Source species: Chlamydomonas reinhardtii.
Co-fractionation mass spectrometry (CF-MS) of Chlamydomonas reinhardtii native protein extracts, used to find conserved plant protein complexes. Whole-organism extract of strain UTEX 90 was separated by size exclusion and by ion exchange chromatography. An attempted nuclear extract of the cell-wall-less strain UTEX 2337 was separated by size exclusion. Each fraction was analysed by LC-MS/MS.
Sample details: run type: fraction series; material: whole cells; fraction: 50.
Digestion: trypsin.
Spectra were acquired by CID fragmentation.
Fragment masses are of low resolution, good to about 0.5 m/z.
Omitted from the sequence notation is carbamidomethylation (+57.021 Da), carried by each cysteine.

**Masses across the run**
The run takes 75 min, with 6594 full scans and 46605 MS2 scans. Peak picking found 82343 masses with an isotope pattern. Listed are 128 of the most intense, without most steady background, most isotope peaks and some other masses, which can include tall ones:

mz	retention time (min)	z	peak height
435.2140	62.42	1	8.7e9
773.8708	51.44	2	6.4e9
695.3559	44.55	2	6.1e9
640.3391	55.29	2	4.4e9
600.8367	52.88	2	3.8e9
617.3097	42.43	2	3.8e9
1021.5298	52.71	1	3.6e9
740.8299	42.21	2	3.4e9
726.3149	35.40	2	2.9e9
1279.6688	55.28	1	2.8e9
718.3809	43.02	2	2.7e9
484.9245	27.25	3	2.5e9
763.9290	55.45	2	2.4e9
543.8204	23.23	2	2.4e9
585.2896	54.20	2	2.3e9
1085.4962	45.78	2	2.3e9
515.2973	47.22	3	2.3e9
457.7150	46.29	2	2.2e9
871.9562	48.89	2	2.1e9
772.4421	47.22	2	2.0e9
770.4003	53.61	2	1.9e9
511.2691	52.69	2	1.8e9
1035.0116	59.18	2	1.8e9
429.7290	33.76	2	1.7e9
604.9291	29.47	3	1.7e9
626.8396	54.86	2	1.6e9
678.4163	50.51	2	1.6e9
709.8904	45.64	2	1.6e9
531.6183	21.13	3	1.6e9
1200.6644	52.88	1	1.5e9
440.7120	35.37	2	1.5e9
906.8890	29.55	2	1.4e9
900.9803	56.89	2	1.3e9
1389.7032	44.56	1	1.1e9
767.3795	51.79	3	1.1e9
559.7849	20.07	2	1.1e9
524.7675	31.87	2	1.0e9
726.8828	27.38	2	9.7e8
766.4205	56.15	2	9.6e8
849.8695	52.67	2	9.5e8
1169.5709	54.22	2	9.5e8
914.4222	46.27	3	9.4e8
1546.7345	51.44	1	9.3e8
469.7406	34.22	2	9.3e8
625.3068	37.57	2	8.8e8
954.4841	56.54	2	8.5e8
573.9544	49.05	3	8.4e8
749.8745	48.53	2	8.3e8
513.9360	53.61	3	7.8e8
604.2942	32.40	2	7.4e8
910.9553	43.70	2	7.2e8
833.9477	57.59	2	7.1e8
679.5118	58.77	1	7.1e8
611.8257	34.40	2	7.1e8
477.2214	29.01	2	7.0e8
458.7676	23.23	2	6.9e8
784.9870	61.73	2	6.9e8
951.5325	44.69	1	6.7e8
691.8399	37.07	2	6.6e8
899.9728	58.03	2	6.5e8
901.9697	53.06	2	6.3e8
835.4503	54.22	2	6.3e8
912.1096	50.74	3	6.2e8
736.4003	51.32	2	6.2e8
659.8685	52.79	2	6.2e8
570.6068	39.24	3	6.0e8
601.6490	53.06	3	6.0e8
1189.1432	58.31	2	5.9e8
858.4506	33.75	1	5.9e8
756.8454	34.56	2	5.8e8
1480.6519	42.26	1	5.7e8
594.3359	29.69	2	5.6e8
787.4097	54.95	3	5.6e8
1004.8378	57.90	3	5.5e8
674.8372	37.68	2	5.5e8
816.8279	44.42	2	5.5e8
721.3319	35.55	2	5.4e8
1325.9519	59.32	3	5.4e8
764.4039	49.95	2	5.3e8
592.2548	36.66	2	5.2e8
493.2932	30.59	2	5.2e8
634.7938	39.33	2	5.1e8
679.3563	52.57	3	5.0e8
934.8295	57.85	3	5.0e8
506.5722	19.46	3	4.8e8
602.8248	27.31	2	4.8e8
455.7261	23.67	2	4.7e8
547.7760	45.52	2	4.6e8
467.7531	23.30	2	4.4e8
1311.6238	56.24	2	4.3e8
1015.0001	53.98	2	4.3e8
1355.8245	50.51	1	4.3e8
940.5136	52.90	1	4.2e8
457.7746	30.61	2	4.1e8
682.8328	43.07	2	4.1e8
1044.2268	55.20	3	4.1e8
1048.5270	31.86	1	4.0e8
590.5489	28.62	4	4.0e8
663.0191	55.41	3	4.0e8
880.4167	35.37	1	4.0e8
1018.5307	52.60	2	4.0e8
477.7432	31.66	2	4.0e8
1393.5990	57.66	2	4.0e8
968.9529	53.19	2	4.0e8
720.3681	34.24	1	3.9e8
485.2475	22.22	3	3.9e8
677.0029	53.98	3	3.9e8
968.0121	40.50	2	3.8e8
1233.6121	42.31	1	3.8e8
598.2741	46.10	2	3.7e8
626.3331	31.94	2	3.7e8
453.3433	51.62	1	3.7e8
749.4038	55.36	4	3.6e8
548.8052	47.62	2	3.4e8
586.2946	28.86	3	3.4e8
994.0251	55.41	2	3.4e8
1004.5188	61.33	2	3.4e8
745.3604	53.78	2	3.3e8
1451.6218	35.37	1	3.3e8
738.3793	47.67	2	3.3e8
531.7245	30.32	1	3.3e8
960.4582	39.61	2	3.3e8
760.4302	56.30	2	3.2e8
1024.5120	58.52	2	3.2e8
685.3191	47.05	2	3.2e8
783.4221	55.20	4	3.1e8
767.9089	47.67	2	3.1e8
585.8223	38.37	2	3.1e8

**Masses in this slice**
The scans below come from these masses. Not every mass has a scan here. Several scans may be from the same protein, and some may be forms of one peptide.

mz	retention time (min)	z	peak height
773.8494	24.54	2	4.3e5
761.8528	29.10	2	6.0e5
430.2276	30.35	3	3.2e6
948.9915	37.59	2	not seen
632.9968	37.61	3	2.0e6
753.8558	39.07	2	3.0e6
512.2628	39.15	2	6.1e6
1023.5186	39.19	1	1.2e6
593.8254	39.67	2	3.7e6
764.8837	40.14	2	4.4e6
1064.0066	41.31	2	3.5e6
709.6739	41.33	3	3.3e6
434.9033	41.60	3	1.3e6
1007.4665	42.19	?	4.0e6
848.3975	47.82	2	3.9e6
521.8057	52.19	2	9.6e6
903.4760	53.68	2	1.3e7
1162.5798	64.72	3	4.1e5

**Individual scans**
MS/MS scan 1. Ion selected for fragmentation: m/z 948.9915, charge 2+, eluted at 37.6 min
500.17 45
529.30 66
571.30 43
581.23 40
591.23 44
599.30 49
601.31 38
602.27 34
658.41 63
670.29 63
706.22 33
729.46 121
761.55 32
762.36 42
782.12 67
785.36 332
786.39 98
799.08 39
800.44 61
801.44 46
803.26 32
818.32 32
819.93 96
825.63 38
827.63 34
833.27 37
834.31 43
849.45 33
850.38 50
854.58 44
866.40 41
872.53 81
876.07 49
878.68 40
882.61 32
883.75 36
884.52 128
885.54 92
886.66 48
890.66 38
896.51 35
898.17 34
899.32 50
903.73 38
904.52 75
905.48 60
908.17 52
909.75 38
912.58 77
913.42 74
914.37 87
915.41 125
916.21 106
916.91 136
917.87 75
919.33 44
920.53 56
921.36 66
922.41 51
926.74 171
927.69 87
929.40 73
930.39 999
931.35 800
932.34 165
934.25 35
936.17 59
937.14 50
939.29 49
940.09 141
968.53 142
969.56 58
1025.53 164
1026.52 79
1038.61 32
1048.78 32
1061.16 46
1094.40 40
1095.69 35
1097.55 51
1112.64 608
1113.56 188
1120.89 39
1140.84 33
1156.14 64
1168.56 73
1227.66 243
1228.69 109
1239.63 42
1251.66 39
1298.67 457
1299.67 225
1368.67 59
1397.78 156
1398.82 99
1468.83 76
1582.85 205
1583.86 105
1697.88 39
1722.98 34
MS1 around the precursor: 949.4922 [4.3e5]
Proposed peptides:
* KADGGAVADSGPAAAELLQR, probability 99%
Peaks accounted for: b6 = 500.17, y4 = 529.30, a7 = 571.30, b7-H2O = 581.23, b7 = 599.30, y5 = 658.41, b8 = 670.29, y6 = 729.46, b9 = 785.36, b9 isotope = 786.39, y7 = 800.44, y18(2+) = 849.45, b10 = 872.53, b11 = 929.40, parent-H2O(2+) = 940.09, y9 = 968.53, y9 isotope = 969.56, y10 = 1025.53, b12 = 1026.52, y11-NH3 = 1095.69, b13 = 1097.55, y11 = 1112.64, y11 isotope = 1113.56, b14 = 1168.56, y12 = 1227.66, y12 isotope = 1228.69, b15 = 1239.63, y13 = 1298.67, y13 isotope = 1299.67, b16 = 1368.67, y14 = 1397.78, y14 isotope = 1398.82, y15 = 1468.83, y17 = 1582.85, y17 isotope = 1583.86, y18 = 1697.88, b19 = 1722.98

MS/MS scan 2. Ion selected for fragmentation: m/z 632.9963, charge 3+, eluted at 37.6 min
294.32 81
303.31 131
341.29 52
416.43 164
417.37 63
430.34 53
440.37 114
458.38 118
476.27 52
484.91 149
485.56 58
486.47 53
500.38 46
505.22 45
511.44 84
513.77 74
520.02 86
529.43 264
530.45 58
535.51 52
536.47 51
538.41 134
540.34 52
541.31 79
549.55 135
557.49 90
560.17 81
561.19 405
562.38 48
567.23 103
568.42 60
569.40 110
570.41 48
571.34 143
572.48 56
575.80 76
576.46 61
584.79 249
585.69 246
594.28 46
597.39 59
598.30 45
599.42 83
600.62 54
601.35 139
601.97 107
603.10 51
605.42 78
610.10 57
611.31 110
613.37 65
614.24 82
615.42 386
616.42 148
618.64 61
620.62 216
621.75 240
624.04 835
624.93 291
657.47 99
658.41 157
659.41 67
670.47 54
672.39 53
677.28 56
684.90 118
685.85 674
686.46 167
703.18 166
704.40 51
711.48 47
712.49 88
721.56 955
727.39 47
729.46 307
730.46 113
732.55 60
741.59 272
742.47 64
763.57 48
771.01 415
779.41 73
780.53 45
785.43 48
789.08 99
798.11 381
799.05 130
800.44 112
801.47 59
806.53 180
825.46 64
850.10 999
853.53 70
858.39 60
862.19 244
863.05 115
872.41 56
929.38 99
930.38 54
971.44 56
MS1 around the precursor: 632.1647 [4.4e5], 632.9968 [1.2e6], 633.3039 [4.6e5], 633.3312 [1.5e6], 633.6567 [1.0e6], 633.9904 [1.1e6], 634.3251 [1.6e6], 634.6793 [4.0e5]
The same neutral mass as scan 1, at another charge and at about the same time. The peaks in common include that scan's b8, b9, b10, b11, y4, y5, y6 and y7.
Proposed peptides:
* KADGGAVADSGPAAAELLQR, probability 99%
Peaks accounted for: y2 = 303.31, y3 = 416.43, y3 isotope = 417.37, b6 = 500.38, y4-H2O = 511.44, y4 = 529.43, y4 isotope = 530.45, b13(2+) = 549.55, b14(2+) = 584.79, b7 = 599.42, y12(2+) = 614.24, b15(2+) = 620.62, y5 = 658.41, y5 isotope = 659.41, b8 = 670.47, b16(2+) = 684.90, y6-H2O = 711.48, y6-NH3 = 712.49, y6 = 729.46, y6 isotope = 730.46, b17(2+) = 741.59, y16(2+) = 763.57, b9 = 785.43, b18(2+) = 798.11, y7 = 800.44, y7 isotope = 801.47, b19(2+) = 862.19, b10 = 872.41, b11 = 929.38, b11 isotope = 930.38

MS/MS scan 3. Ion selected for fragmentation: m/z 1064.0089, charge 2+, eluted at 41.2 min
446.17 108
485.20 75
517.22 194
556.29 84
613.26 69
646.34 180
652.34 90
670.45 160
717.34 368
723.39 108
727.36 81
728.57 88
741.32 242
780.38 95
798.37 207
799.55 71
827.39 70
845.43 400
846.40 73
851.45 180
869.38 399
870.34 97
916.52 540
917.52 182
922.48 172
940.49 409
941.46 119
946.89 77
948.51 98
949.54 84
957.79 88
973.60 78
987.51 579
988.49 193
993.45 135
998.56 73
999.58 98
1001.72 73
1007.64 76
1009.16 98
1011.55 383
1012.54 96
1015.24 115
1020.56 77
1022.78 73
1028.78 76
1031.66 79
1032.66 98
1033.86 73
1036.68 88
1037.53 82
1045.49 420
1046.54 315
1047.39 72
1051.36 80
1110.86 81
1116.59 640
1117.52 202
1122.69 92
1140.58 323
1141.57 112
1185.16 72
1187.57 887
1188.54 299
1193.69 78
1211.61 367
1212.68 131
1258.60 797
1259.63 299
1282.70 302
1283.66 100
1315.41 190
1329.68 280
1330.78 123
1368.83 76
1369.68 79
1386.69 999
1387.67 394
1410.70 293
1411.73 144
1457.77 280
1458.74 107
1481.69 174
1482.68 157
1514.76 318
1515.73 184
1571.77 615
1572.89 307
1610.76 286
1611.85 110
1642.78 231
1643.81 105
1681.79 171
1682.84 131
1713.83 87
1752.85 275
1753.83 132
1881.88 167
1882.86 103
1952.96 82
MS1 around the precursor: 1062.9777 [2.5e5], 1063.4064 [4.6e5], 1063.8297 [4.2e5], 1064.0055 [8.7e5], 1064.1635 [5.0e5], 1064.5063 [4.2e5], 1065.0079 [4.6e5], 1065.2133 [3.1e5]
Proposed peptides:
* AAAEAAAGGAGAAAEAAQAEAAEAR, probability 99%
Peaks accounted for: y4 = 446.17, b6 = 485.20, y5 = 517.22, b7 = 556.29, b8 = 613.26, y6 = 646.34, b9-H2O = 652.34, b9 = 670.45, y7 = 717.34, b10-H2O = 723.39, b10 = 741.32, b11-H2O = 780.38, b11 = 798.37, b11 isotope = 799.55, y8-H2O = 827.39, y8 = 845.43, y8 isotope = 846.40, b12-H2O = 851.45, b12 = 869.38, b12 isotope = 870.34, y9 = 916.52, y9 isotope = 917.52, b13-H2O = 922.48, b13 = 940.49, b13 isotope = 941.46, y22(2+) = 957.79, y10 = 987.51, y10 isotope = 988.49, b14-H2O or y23(2+) = 993.45, b14 = 1011.55, b14 isotope = 1012.54, y24(2+) = 1028.78, y11 = 1116.59, y11 isotope = 1117.52, b15 = 1140.58, b15 isotope = 1141.57, y12 = 1187.57, y12 isotope = 1188.54, b16-H2O = 1193.69, b16 = 1211.61, b16 isotope = 1212.68, y13 = 1258.60, y13 isotope = 1259.63, b17 = 1282.70, b17 isotope = 1283.66, y14 = 1329.68, y14 isotope = 1330.78, y15-H2O = 1368.83, y15-NH3 = 1369.68, y15 = 1386.69, y15 isotope = 1387.67, b18 = 1410.70, b18 isotope = 1411.73, y16 = 1457.77, y16 isotope = 1458.74, b19 = 1481.69, b19 isotope = 1482.68, y17 = 1514.76, y17 isotope = 1515.73, y18 = 1571.77, y18 isotope = 1572.89, b20 = 1610.76, b20 isotope = 1611.85, y19 = 1642.78, y19 isotope = 1643.81, b21 = 1681.79, b21 isotope = 1682.84, y20 = 1713.83, b22 = 1752.85, b22 isotope = 1753.83, b23 = 1881.88, b23 isotope = 1882.86, b24 = 1952.96

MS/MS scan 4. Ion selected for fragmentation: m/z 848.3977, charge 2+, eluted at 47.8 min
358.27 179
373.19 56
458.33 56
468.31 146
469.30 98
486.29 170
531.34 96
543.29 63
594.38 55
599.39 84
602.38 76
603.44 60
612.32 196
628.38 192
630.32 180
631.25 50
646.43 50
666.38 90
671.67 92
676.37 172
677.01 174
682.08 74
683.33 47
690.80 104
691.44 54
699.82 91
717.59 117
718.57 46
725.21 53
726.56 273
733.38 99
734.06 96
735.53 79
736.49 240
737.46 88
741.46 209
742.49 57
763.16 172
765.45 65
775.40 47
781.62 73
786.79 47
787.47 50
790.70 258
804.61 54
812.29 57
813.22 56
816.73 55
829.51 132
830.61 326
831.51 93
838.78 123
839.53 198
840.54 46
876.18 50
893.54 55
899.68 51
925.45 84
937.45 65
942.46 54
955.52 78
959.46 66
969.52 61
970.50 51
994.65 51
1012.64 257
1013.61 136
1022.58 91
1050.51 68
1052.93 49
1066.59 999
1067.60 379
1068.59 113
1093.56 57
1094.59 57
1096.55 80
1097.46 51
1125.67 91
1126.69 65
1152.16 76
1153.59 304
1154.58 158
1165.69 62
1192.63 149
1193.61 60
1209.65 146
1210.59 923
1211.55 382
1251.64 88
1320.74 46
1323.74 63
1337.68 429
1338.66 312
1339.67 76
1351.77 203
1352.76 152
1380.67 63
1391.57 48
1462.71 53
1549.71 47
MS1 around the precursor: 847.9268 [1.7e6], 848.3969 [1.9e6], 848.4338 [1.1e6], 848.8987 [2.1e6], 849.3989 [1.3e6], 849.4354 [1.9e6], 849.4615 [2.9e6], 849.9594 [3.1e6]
Proposed peptides:
* DEAGLGSPEVLCYASK, probability 99%
Peaks accounted for: b4 = 373.19, a5 = 458.33, y4 or b5-H2O = 468.31, b5 = 486.29, b6 = 543.29, a7 = 602.38, b7-H2O = 612.32, y5 = 628.38, b7 = 630.32, b7 isotope = 631.25, y13(2+) = 690.80, y14-H2O(2+) = 717.59, y14(2+) = 726.56, y6 = 741.46, y6 isotope = 742.49, parent-H2O(2+) = 839.53, b10-H2O = 937.45, b10 = 955.52, y8 = 969.52, b11-H2O = 1050.51, y9 = 1066.59, y9 isotope = 1067.60, b11 = 1068.59, y10 = 1153.59, y10 isotope = 1154.58, y11-H2O = 1192.63, y11 = 1210.59, y11 isotope = 1211.55, y12 = 1323.74, y13 = 1380.67, b13 = 1391.57, b14 = 1462.71, b15 = 1549.71

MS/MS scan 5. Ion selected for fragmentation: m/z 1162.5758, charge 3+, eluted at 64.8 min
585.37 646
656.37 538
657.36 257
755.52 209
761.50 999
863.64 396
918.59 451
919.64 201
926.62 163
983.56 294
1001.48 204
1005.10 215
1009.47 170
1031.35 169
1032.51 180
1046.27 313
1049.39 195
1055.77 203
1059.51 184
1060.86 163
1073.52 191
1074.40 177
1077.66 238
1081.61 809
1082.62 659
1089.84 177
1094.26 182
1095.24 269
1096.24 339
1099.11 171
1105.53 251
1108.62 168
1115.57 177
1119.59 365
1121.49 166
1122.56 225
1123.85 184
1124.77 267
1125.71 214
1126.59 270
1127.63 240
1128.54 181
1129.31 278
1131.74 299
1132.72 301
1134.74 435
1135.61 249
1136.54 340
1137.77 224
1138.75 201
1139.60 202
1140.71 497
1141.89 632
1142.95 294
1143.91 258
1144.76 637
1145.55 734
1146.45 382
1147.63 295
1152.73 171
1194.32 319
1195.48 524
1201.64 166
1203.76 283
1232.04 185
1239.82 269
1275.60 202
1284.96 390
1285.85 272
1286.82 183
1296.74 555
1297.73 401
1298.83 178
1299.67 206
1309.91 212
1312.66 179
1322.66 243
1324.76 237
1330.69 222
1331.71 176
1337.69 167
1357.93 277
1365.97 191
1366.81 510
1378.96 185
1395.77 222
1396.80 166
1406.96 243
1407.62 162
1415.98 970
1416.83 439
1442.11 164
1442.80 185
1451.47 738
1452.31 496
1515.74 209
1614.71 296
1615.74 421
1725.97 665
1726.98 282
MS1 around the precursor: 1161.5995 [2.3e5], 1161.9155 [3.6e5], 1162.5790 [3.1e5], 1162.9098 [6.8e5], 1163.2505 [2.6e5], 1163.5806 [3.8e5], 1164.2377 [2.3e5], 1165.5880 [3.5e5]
Proposed peptides:
* ATDFGLSSFFQEGQVFTDIVGSAYYVAPEVLK, probability 90%
Peaks accounted for: y5 = 585.37, y6 = 656.37, y6 isotope = 657.36, y7 = 755.52, y8 = 918.59, y8 isotope = 919.64, b19(2+) = 1046.27, b10 = 1073.52, y9 = 1081.61, y9 isotope = 1082.62, y10 = 1152.73, b23-H2O(2+) = 1194.32, b11 = 1201.64, y11 = 1239.82, b24-H2O(2+) = 1275.60, b24(2+) = 1284.96, y12 = 1296.74, y12 isotope = 1297.73, b12 = 1330.69, b12 isotope = 1331.71, y13 = 1395.77, y13 isotope = 1396.80, b26(2+) = 1415.98, b27(2+) = 1451.47, b14 = 1515.74, b15 = 1614.71

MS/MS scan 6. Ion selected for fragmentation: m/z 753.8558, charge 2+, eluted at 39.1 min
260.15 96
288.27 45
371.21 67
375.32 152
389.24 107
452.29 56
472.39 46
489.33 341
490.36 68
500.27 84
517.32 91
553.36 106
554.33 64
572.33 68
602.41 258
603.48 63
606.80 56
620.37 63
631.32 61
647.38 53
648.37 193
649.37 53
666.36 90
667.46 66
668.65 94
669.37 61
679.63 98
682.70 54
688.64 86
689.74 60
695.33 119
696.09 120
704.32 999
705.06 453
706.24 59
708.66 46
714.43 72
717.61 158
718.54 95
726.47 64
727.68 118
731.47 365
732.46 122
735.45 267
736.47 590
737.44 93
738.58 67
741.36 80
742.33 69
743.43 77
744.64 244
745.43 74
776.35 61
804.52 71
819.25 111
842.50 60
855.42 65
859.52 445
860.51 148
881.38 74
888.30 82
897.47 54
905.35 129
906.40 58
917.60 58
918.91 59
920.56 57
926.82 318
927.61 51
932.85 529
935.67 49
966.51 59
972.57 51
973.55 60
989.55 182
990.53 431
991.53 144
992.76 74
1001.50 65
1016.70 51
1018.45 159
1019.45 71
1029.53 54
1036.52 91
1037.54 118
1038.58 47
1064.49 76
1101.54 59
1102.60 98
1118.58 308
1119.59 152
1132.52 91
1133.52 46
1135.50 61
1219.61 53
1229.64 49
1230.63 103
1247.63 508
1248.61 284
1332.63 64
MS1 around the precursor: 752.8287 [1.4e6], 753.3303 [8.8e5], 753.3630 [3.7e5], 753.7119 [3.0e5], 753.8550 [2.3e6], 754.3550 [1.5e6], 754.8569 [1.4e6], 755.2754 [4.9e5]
Proposed peptides:
* MQEQMQELNSLR, probability 99%
Peaks accounted for: b2 = 260.15, y2 = 288.27, b3-H2O = 371.21, y3 = 375.32, b3 = 389.24, y4-NH3 = 472.39, y4 = 489.33, y4 isotope = 490.36, b4-NH3 = 500.27, b4 = 517.32, y5 = 602.41, y5 isotope = 603.48, a5 = 620.37, b5-NH3 = 631.32, b5 = 648.37, b5 isotope = 649.37, y11(2+) = 688.64, y6-NH3 = 714.43, y6 = 731.47, y6 isotope = 732.46, b6 = 776.35, y7-NH3 = 842.50, y7 = 859.52, y7 isotope = 860.51, b7-NH3 = 888.30, b7 = 905.35, b7 isotope = 906.40, y8-H2O = 972.57, y8-NH3 = 973.55, y8 = 990.53, y8 isotope = 991.53, b8-NH3 = 1001.50, b8 = 1018.45, b8 isotope = 1019.45, y9-NH3 = 1101.54, y9 = 1118.58, y9 isotope = 1119.59, b9 = 1132.52, b9 isotope = 1133.52, b10 = 1219.61, y10-H2O = 1229.64, y10-NH3 = 1230.63, y10 = 1247.63, y10 isotope = 1248.61, b11 = 1332.63

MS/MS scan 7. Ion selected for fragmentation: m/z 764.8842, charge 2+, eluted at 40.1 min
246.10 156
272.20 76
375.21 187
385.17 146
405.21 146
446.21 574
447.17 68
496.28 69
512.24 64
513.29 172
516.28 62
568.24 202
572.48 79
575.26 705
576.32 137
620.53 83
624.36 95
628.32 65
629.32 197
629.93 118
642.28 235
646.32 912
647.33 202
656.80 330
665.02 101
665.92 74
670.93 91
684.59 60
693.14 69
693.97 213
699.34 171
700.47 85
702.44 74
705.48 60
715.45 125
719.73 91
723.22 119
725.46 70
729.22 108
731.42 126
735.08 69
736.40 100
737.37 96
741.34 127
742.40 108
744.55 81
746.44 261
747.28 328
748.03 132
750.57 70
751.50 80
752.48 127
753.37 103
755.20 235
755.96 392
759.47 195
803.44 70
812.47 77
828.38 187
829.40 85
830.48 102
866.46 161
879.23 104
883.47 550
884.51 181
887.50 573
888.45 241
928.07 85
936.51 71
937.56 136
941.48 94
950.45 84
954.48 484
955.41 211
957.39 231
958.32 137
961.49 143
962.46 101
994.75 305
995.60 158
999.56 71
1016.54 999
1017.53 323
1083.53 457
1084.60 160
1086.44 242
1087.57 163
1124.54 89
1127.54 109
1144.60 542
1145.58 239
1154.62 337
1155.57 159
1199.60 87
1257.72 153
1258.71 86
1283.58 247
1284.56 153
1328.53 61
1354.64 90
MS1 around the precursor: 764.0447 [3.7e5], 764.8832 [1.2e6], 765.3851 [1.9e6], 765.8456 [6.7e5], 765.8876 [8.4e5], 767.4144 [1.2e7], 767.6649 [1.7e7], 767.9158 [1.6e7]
Proposed peptides:
* AAELQEQLAEAEAR, probability 99%
Peaks accounted for: y2 = 246.10, b3 = 272.20, y3 = 375.21, b4 = 385.17, y4 = 446.21, y4 isotope = 447.17, b5-NH3 = 496.28, b5 = 513.29, y5 = 575.26, y5 isotope = 576.32, b6-H2O = 624.36, y6-H2O = 628.32, y6-NH3 or y11(2+) = 629.32, b6 = 642.28, y6 = 646.32, y6 isotope = 647.33, y12(2+) = 693.97, parent-H2O(2+) = 755.96, y7 = 759.47, b8-NH3 = 866.46, b8 = 883.47, b8 isotope = 884.51, y8 = 887.50, y8 isotope = 888.45, b9-H2O = 936.51, b9-NH3 = 937.56, b9 = 954.48, b9 isotope = 955.41, y9-NH3 = 999.56, y9 = 1016.54, y9 isotope = 1017.53, b10 = 1083.53, b10 isotope = 1084.60, y10-NH3 = 1127.54, y10 = 1144.60, y10 isotope = 1145.58, b11 = 1154.62, b11 isotope = 1155.57, y11 = 1257.72, y11 isotope = 1258.71, b12 = 1283.58, b12 isotope = 1284.56, b13 = 1354.64

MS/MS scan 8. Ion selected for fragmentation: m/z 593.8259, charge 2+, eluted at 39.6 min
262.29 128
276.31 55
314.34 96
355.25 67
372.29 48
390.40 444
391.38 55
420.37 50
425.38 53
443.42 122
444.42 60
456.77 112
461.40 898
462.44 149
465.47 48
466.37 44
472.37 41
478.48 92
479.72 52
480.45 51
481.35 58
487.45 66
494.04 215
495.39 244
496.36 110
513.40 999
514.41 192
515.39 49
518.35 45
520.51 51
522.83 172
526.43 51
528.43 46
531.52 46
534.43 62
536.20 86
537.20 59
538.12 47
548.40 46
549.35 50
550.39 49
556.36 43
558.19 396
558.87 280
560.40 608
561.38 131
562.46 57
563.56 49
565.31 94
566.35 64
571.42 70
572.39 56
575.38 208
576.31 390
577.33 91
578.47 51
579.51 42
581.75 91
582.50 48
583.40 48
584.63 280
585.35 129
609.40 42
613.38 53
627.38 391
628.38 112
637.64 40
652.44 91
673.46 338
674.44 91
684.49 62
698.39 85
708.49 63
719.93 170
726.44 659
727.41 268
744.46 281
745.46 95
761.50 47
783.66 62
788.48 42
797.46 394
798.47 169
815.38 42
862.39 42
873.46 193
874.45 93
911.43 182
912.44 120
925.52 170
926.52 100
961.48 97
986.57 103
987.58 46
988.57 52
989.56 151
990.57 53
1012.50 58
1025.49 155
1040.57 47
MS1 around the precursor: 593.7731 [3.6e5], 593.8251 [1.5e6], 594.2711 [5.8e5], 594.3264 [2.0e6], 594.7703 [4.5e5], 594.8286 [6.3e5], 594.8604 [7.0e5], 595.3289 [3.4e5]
Proposed peptides:
* AELEALVAQSR, probability 99%
Peaks accounted for: y2 = 262.29, b3 = 314.34, y3-H2O = 372.29, y3 = 390.40, y3 isotope = 391.38, y4 = 461.40, y4 isotope = 462.44, y9(2+) = 494.04, y10(2+) = 558.19, y5 = 560.40, y5 isotope = 561.38, b6-H2O = 609.40, b6 = 627.38, b6 isotope = 628.38, y6 = 673.46, y6 isotope = 674.44, b7-H2O = 708.49, b7 = 726.44, y7 = 744.46, y7 isotope = 745.46, b8 = 797.46, b8 isotope = 798.47, y8 = 873.46, y8 isotope = 874.45, b9 = 925.52, b9 isotope = 926.52, y9 = 986.57, y9 isotope = 987.58, b10 = 1012.50

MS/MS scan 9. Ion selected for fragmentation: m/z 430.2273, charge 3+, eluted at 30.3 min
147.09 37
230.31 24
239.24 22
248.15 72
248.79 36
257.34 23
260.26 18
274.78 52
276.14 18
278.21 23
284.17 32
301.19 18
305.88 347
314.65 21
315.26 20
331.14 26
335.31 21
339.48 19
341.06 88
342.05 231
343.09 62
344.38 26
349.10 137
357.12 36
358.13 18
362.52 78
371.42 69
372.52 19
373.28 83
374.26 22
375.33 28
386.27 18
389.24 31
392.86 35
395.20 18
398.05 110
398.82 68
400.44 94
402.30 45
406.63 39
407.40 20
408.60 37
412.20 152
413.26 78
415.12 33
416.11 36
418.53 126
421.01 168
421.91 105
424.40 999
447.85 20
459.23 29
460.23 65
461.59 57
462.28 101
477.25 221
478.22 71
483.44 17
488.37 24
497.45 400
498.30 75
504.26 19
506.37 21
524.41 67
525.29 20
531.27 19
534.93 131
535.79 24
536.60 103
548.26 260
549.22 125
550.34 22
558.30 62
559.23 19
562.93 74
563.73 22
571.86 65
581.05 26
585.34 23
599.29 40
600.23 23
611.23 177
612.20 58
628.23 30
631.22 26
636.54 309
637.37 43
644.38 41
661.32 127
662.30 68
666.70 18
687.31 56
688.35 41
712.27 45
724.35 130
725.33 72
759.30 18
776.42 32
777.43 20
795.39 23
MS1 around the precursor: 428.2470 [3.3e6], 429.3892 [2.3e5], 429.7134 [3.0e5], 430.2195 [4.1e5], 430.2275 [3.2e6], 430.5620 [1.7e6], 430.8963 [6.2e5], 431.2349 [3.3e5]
Proposed peptides:
* QIRDDLAQAMK, probability 99%
Peaks accounted for: y1 = 147.09, y2 = 278.21, b5-H2O(2+) = 305.88, y3 = 349.10, parent-H2O(3+) = 424.40, y4 = 477.25, y4 isotope = 478.22, b9-H2O(2+) = 497.45, y5 = 548.26, y5 isotope = 549.22, b5-NH3 = 611.23, b5-NH3 isotope = 612.20, b5 = 628.23, y6 = 661.32, y6 isotope = 662.30, b6-NH3 = 724.35, b6-NH3 isotope = 725.33, y7 = 776.42, y7 isotope = 777.43

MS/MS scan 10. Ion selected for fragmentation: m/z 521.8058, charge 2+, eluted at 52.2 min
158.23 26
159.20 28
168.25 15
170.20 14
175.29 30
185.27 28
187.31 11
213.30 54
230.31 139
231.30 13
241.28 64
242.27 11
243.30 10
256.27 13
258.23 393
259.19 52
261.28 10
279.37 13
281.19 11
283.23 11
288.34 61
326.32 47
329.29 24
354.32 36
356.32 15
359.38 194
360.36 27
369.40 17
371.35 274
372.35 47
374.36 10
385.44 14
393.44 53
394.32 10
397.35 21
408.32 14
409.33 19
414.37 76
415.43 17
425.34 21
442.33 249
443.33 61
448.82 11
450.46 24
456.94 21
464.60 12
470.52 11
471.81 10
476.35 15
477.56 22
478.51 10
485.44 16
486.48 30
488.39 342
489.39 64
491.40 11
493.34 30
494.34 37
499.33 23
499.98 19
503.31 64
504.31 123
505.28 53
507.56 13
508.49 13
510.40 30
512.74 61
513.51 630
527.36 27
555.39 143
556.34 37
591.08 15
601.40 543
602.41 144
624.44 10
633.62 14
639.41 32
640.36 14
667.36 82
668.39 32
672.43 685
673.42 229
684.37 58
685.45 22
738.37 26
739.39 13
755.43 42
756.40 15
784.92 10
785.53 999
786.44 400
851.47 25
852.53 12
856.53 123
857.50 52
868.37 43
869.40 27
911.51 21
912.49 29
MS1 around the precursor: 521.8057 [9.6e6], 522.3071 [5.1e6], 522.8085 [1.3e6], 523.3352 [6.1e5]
Proposed peptides:
* WALALEALR, probability 99%
Peaks accounted for: y1-NH3 = 158.23, y1 = 175.29, a2 = 230.31, b2 = 258.23, y2 = 288.34, y3 = 359.38, y3 isotope = 360.36, b3 = 371.35, b3 isotope = 372.35, b4 = 442.33, b4 isotope = 443.33, y4 = 488.39, y4 isotope = 489.39, a5 = 527.36, b5 = 555.39, b5 isotope = 556.34, y5 = 601.40, y5 isotope = 602.41, b6-NH3 = 667.36, b6-NH3 isotope = 668.39, y6 = 672.43, y6 isotope = 673.42, b6 = 684.37, b6 isotope = 685.45, b7 = 755.43, b7 isotope = 756.40, y7 = 785.53, y7 isotope = 786.44, y8 = 856.53, y8 isotope = 857.50

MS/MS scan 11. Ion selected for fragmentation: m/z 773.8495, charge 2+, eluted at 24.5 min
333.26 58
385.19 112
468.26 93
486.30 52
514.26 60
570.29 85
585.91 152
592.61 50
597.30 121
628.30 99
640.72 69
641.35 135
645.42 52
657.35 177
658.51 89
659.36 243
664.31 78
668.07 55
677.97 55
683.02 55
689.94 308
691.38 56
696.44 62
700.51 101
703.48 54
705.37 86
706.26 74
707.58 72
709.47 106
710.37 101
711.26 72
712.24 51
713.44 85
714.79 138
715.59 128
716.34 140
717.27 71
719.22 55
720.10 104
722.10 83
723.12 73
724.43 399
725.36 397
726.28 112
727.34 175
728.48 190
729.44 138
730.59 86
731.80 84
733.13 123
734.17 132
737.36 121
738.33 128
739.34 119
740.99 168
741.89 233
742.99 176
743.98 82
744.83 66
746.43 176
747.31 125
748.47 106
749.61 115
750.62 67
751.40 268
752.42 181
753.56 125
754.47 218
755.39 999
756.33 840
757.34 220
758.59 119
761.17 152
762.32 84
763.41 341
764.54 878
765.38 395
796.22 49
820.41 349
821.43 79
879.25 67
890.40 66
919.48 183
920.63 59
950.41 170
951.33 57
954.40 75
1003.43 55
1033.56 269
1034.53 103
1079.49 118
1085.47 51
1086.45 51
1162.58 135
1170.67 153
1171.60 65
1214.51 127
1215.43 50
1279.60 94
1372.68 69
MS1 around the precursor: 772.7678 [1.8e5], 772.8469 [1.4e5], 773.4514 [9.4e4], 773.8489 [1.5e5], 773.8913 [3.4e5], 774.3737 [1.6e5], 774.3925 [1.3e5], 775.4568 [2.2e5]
Proposed peptides:
* [Gln->pyro-Glu]-QRAEEAQSAMEASR, probability 99%
Peaks accounted for: y3 = 333.26, b4 = 468.26, b5 = 597.30, y6 = 664.31, y7 = 751.40, parent-H2O(2+) = 764.54, b7 = 796.22, y8 = 879.25, y9 = 950.41, y9 isotope = 951.33, b9 = 954.40, y10 = 1079.49, b10 = 1085.47, b11 = 1214.51, b11 isotope = 1215.43, y12 = 1279.60, b13 = 1372.68

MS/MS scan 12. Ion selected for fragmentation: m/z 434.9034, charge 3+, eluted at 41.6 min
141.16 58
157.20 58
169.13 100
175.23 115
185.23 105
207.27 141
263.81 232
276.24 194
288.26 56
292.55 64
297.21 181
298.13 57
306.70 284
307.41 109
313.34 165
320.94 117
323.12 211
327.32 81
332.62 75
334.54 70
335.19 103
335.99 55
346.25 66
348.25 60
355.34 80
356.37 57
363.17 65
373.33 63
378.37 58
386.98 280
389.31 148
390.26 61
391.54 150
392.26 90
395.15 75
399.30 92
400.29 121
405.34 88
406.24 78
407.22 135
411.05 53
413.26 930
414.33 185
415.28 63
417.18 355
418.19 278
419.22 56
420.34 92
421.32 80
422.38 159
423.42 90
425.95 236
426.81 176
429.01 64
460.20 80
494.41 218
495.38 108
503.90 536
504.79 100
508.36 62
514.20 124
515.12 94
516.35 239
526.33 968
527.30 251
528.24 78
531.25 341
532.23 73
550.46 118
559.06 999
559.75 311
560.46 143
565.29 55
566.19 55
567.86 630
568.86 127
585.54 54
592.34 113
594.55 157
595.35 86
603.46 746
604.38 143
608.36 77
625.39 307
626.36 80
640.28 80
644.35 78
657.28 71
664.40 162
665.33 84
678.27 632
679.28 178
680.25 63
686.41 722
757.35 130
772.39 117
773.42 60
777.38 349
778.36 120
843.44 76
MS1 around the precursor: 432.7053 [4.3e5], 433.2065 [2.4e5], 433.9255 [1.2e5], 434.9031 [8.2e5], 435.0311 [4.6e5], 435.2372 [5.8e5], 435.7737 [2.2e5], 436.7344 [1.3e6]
Proposed peptides:
* PAQYAFVIHTR, probability 99%
Peaks accounted for: a2 = 141.16, b2 = 169.13, y1 = 175.23, y3(2+) = 207.27, y4(2+) = 263.81, y2 = 276.24, b3 = 297.21, y5(2+) = 313.34, y6(2+) = 386.98, b7(2+) = 389.31, y3 = 413.26, y3 isotope = 414.33, y7(2+) = 422.38, b4 = 460.20, y8(2+) = 503.90, y4-H2O = 508.36, b9(2+) or b5-NH3 = 514.20, y4 = 526.33, y4 isotope = 527.30, b5 = 531.25, b5 isotope = 532.23, y9(2+) = 567.86, y10(2+) = 603.46, y5-NH3 = 608.36, y5 = 625.39, y5 isotope = 626.36, b6 = 678.27, b6 isotope = 679.28, y6 = 772.39, y6 isotope = 773.42, b7 = 777.38, b7 isotope = 778.36, y7 = 843.44

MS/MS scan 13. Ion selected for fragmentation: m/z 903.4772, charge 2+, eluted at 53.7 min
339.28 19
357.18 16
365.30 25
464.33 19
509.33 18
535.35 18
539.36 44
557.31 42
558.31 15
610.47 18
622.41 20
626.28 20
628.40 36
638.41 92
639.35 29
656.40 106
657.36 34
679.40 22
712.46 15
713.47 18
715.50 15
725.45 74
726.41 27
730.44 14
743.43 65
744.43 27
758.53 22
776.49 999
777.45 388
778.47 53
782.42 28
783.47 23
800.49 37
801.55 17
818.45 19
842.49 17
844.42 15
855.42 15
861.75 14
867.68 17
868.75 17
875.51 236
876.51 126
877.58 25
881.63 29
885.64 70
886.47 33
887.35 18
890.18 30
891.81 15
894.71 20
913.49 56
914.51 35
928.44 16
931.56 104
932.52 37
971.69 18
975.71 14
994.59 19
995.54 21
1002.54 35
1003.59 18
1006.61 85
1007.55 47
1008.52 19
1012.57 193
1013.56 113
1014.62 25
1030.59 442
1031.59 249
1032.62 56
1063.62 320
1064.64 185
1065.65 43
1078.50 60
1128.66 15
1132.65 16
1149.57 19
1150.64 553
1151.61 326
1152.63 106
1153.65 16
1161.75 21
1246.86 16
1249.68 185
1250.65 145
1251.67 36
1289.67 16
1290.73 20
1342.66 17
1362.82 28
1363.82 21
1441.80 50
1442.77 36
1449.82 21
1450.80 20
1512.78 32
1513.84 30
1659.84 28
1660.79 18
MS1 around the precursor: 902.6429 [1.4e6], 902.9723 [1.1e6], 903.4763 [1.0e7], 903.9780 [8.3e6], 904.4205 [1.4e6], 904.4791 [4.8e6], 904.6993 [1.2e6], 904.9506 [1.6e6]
Proposed peptides:
* GLGESLVSGMVPGSAVAFK, probability 99%
Peaks accounted for: y3 = 365.30, y4 = 464.33, y5 = 535.35, b6-H2O = 539.36, b6 = 557.31, b6 isotope = 558.31, y6 = 622.41, a7 = 628.40, b7-H2O = 638.41, b7 = 656.40, b7 isotope = 657.36, y7 = 679.40, b8 = 743.43, b8 isotope = 744.43, y8-H2O = 758.53, y8 = 776.49, y8 isotope = 777.45, b9-H2O = 782.42, b9 = 800.49, b9 isotope = 801.55, y9 = 875.51, y9 isotope = 876.51, b10-H2O = 913.49, b10 = 931.56, b10 isotope = 932.52, a11 = 1002.54, y10 = 1006.61, y10 isotope = 1007.55, b11-H2O = 1012.57, b11-H2O isotope = 1013.56, b11 = 1030.59, b11 isotope = 1031.59, y11 = 1063.62, y11 isotope = 1064.64, y12 = 1150.64, y12 isotope = 1151.61, y13 = 1249.68, y13 isotope = 1250.65, y14 = 1362.82, y14 isotope = 1363.82, b16 = 1441.80, b16 isotope = 1442.77, y15 = 1449.82, y15 isotope = 1450.80, b17 = 1512.78, b17 isotope = 1513.84, b18 = 1659.84, b18 isotope = 1660.79

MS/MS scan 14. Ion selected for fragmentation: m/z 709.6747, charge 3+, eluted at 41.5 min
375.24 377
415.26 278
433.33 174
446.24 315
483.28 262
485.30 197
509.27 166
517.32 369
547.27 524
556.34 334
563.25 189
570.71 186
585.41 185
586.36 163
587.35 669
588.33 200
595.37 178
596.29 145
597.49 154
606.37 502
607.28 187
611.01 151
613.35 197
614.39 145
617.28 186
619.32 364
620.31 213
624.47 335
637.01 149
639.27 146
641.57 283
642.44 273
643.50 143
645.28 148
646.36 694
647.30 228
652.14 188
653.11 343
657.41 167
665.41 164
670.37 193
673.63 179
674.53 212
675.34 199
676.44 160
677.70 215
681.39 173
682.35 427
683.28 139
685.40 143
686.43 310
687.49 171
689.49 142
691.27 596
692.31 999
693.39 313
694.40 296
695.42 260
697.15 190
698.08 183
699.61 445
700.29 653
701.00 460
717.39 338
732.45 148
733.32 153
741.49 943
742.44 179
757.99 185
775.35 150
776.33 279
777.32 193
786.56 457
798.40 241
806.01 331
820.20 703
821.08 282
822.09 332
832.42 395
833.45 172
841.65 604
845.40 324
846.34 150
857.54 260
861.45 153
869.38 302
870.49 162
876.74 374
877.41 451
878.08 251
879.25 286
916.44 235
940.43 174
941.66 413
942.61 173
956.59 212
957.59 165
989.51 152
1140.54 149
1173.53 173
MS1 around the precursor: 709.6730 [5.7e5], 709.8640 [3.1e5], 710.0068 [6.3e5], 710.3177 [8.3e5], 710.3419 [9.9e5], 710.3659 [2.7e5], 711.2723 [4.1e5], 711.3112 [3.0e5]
The same neutral mass as scan 3, in a different charge state and at about the same time. The peaks in common include scan 3's b13, b15, y4, y5, y6, y7, y8 and y9.
Proposed peptides:
* AAAEAAAGGAGAAAEAAQAEAAEAR, probability 99%
Peaks accounted for: y3 = 375.24, y4 = 446.24, b6 = 485.30, y5 = 517.32, b7 = 556.34, b16(2+) = 606.37, b8 = 613.35, y6 = 646.36, y6 isotope = 647.30, y14(2+) = 665.41, b9 = 670.37, y7 = 717.39, b19(2+) = 741.49, y17(2+) = 757.99, y18(2+) = 786.56, b11 = 798.40, b20(2+) = 806.01, y19(2+) = 822.09, b21-H2O(2+) = 832.42, b21(2+) = 841.65, y8 = 845.40, y8 isotope = 846.34, y20(2+) = 857.54, b12 = 869.38, b12 isotope = 870.49, b22(2+) = 877.41, y9 = 916.44, b13 = 940.43, b23(2+) = 941.66, b15 = 1140.54

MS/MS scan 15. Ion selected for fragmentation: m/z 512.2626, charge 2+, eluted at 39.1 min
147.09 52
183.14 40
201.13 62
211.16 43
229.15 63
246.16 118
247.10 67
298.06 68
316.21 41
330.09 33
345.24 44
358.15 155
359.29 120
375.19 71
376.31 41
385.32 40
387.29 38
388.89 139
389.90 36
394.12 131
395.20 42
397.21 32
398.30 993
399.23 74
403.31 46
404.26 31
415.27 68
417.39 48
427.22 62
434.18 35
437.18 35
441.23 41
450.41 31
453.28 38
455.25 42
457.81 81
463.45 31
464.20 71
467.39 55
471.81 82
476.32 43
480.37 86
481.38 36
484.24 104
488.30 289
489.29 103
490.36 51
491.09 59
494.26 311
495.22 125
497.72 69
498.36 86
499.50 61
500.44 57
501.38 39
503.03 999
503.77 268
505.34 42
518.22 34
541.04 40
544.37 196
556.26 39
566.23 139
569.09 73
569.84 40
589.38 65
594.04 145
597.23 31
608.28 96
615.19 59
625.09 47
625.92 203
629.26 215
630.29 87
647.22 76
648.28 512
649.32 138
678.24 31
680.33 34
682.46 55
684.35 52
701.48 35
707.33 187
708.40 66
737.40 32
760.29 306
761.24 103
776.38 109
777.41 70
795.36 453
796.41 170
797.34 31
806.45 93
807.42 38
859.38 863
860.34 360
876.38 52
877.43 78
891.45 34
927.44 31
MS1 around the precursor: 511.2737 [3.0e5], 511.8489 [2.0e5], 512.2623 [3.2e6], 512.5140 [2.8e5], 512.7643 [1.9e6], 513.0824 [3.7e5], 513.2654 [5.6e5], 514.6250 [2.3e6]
Proposed peptides:
* EVFCELVK, probability 99%
Peaks accounted for: y1 = 147.09, a2 = 201.13, b2-H2O = 211.16, y2 = 246.16, b3-H2O = 358.15, y3 = 359.29, y6(2+) = 398.30, y4 = 488.30, y4 isotope = 489.29, parent-H2O(2+) = 503.03, b4-H2O = 518.22, b5-H2O = 647.22, y5 = 648.28, y5 isotope = 649.32, b6-H2O = 760.29, b6-H2O isotope = 761.24, y6 = 795.36, y6 isotope = 796.41, b7-H2O = 859.38, b7-H2O isotope = 860.34

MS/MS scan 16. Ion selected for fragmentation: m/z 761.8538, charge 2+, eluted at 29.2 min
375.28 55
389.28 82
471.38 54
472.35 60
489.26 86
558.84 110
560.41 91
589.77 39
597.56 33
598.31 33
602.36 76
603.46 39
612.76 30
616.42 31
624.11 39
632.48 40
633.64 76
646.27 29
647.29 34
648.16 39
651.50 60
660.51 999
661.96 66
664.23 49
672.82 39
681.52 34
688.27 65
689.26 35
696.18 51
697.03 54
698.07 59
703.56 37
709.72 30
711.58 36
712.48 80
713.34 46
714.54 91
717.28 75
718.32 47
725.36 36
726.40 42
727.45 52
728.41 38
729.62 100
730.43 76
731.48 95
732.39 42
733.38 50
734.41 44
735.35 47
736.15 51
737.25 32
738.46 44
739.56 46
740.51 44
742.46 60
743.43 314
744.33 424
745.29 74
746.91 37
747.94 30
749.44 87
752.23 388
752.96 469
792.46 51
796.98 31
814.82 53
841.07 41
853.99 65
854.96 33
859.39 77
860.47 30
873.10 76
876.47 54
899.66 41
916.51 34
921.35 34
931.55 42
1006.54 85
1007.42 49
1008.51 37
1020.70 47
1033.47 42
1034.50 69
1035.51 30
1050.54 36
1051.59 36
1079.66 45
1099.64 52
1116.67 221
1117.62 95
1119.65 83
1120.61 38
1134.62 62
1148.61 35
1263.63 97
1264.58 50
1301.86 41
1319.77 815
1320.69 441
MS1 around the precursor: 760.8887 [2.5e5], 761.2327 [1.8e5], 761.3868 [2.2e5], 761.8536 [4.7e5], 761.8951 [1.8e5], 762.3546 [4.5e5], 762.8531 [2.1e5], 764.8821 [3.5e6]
Against scan 6, the neutral mass is about 16.00 Da heavier. Recurring here: scan 6's b3, y3, y4, y5 and y6. Moved by the same mass: that scan's b5 to 664.23, b7 to 921.35, b8 to 1034.50, y8 to 1006.54, y9 to 1134.62.
Proposed peptides:
* MQEQM[Oxidation]QELNSLR, probability 99%
Peaks accounted for: y3 = 375.28, b3 = 389.28, y4 = 489.26, y9-H2O(2+) = 558.84, y5 = 602.36, y5 isotope = 603.46, b5-H2O = 646.27, b5-NH3 = 647.29, b5 = 664.23, y6 = 731.48, y6 isotope = 732.39, parent-H2O(2+) = 752.96, b7 = 921.35, y8 = 1006.54, y8 isotope = 1007.42, b8 = 1034.50, b8 isotope = 1035.51, y9-H2O = 1116.67, y9-H2O isotope = 1117.62, y9 = 1134.62, y10 = 1263.63, y10 isotope = 1264.58

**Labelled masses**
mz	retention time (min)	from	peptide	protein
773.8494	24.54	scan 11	[Gln->pyro-Glu]-QRAEEAQSAMEASR	GRIP domain-containing protein (A0A2K3DEU8)
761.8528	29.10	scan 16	MQEQM[Oxidation]QELNSLR	GRIP domain-containing protein (A0A2K3DEU8)
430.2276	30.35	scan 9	QIRDDLAQAMK	Uncharacterized protein (A0A2K3DIY0)
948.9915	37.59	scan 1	KADGGAVADSGPAAAELLQR	GRIP domain-containing protein (A0A2K3DEU8)
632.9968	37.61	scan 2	KADGGAVADSGPAAAELLQR	GRIP domain-containing protein (A0A2K3DEU8)
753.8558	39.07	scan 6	MQEQMQELNSLR	GRIP domain-containing protein (A0A2K3DEU8)
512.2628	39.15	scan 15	EVFCELVK	Uncharacterized protein (A0A2K3DIY0)
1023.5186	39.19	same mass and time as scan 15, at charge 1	EVFCELVK	Uncharacterized protein (A0A2K3DIY0)
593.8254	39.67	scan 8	AELEALVAQSR	GRIP domain-containing protein (A0A2K3DEU8)
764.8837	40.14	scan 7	AAELQEQLAEAEAR	GRIP domain-containing protein (A0A2K3DEU8)
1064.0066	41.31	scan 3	AAAEAAAGGAGAAAEAAQAEAAEAR	GRIP domain-containing protein (A0A2K3DEU8)
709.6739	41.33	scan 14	AAAEAAAGGAGAAAEAAQAEAAEAR	GRIP domain-containing protein (A0A2K3DEU8)
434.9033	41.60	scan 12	PAQYAFVIHTR	Uncharacterized protein (A0A2K3DIY0)
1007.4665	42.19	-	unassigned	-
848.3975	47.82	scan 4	DEAGLGSPEVLCYASK	Uncharacterized protein (A0A2K3DIY0)
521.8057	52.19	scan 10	WALALEALR	Uncharacterized protein (A0A2K3DIY0)
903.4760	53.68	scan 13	GLGESLVSGMVPGSAVAFK	Uncharacterized protein (A0A2K3DIY0)
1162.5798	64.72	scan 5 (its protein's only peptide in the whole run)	ATDFGLSSFFQEGQVFTDIVGSAYYVAPEVLK	Uncharacterized protein (A8IPQ9) (rests on one peptide)

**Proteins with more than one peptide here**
- Scans 1, 2, 3, 6, 7, 8, 11, 14 and 16: 6 peptides of GRIP domain-containing protein (CHLRE_09g398808v5, A0A2K3DEU8). These scans cover residues 62-81, 115-139, 149-160, 252-276 and 279-292 of its 1872 residues.
- Scans 4, 9, 10, 12, 13 and 15: 6 peptides of Uncharacterized protein (CHLRE_07g319300v5, A0A2K3DIY0). These scans cover residues 1291-1301, 1314-1322, 1358-1368, 1377-1403 and 1407-1422 of its 1522 residues.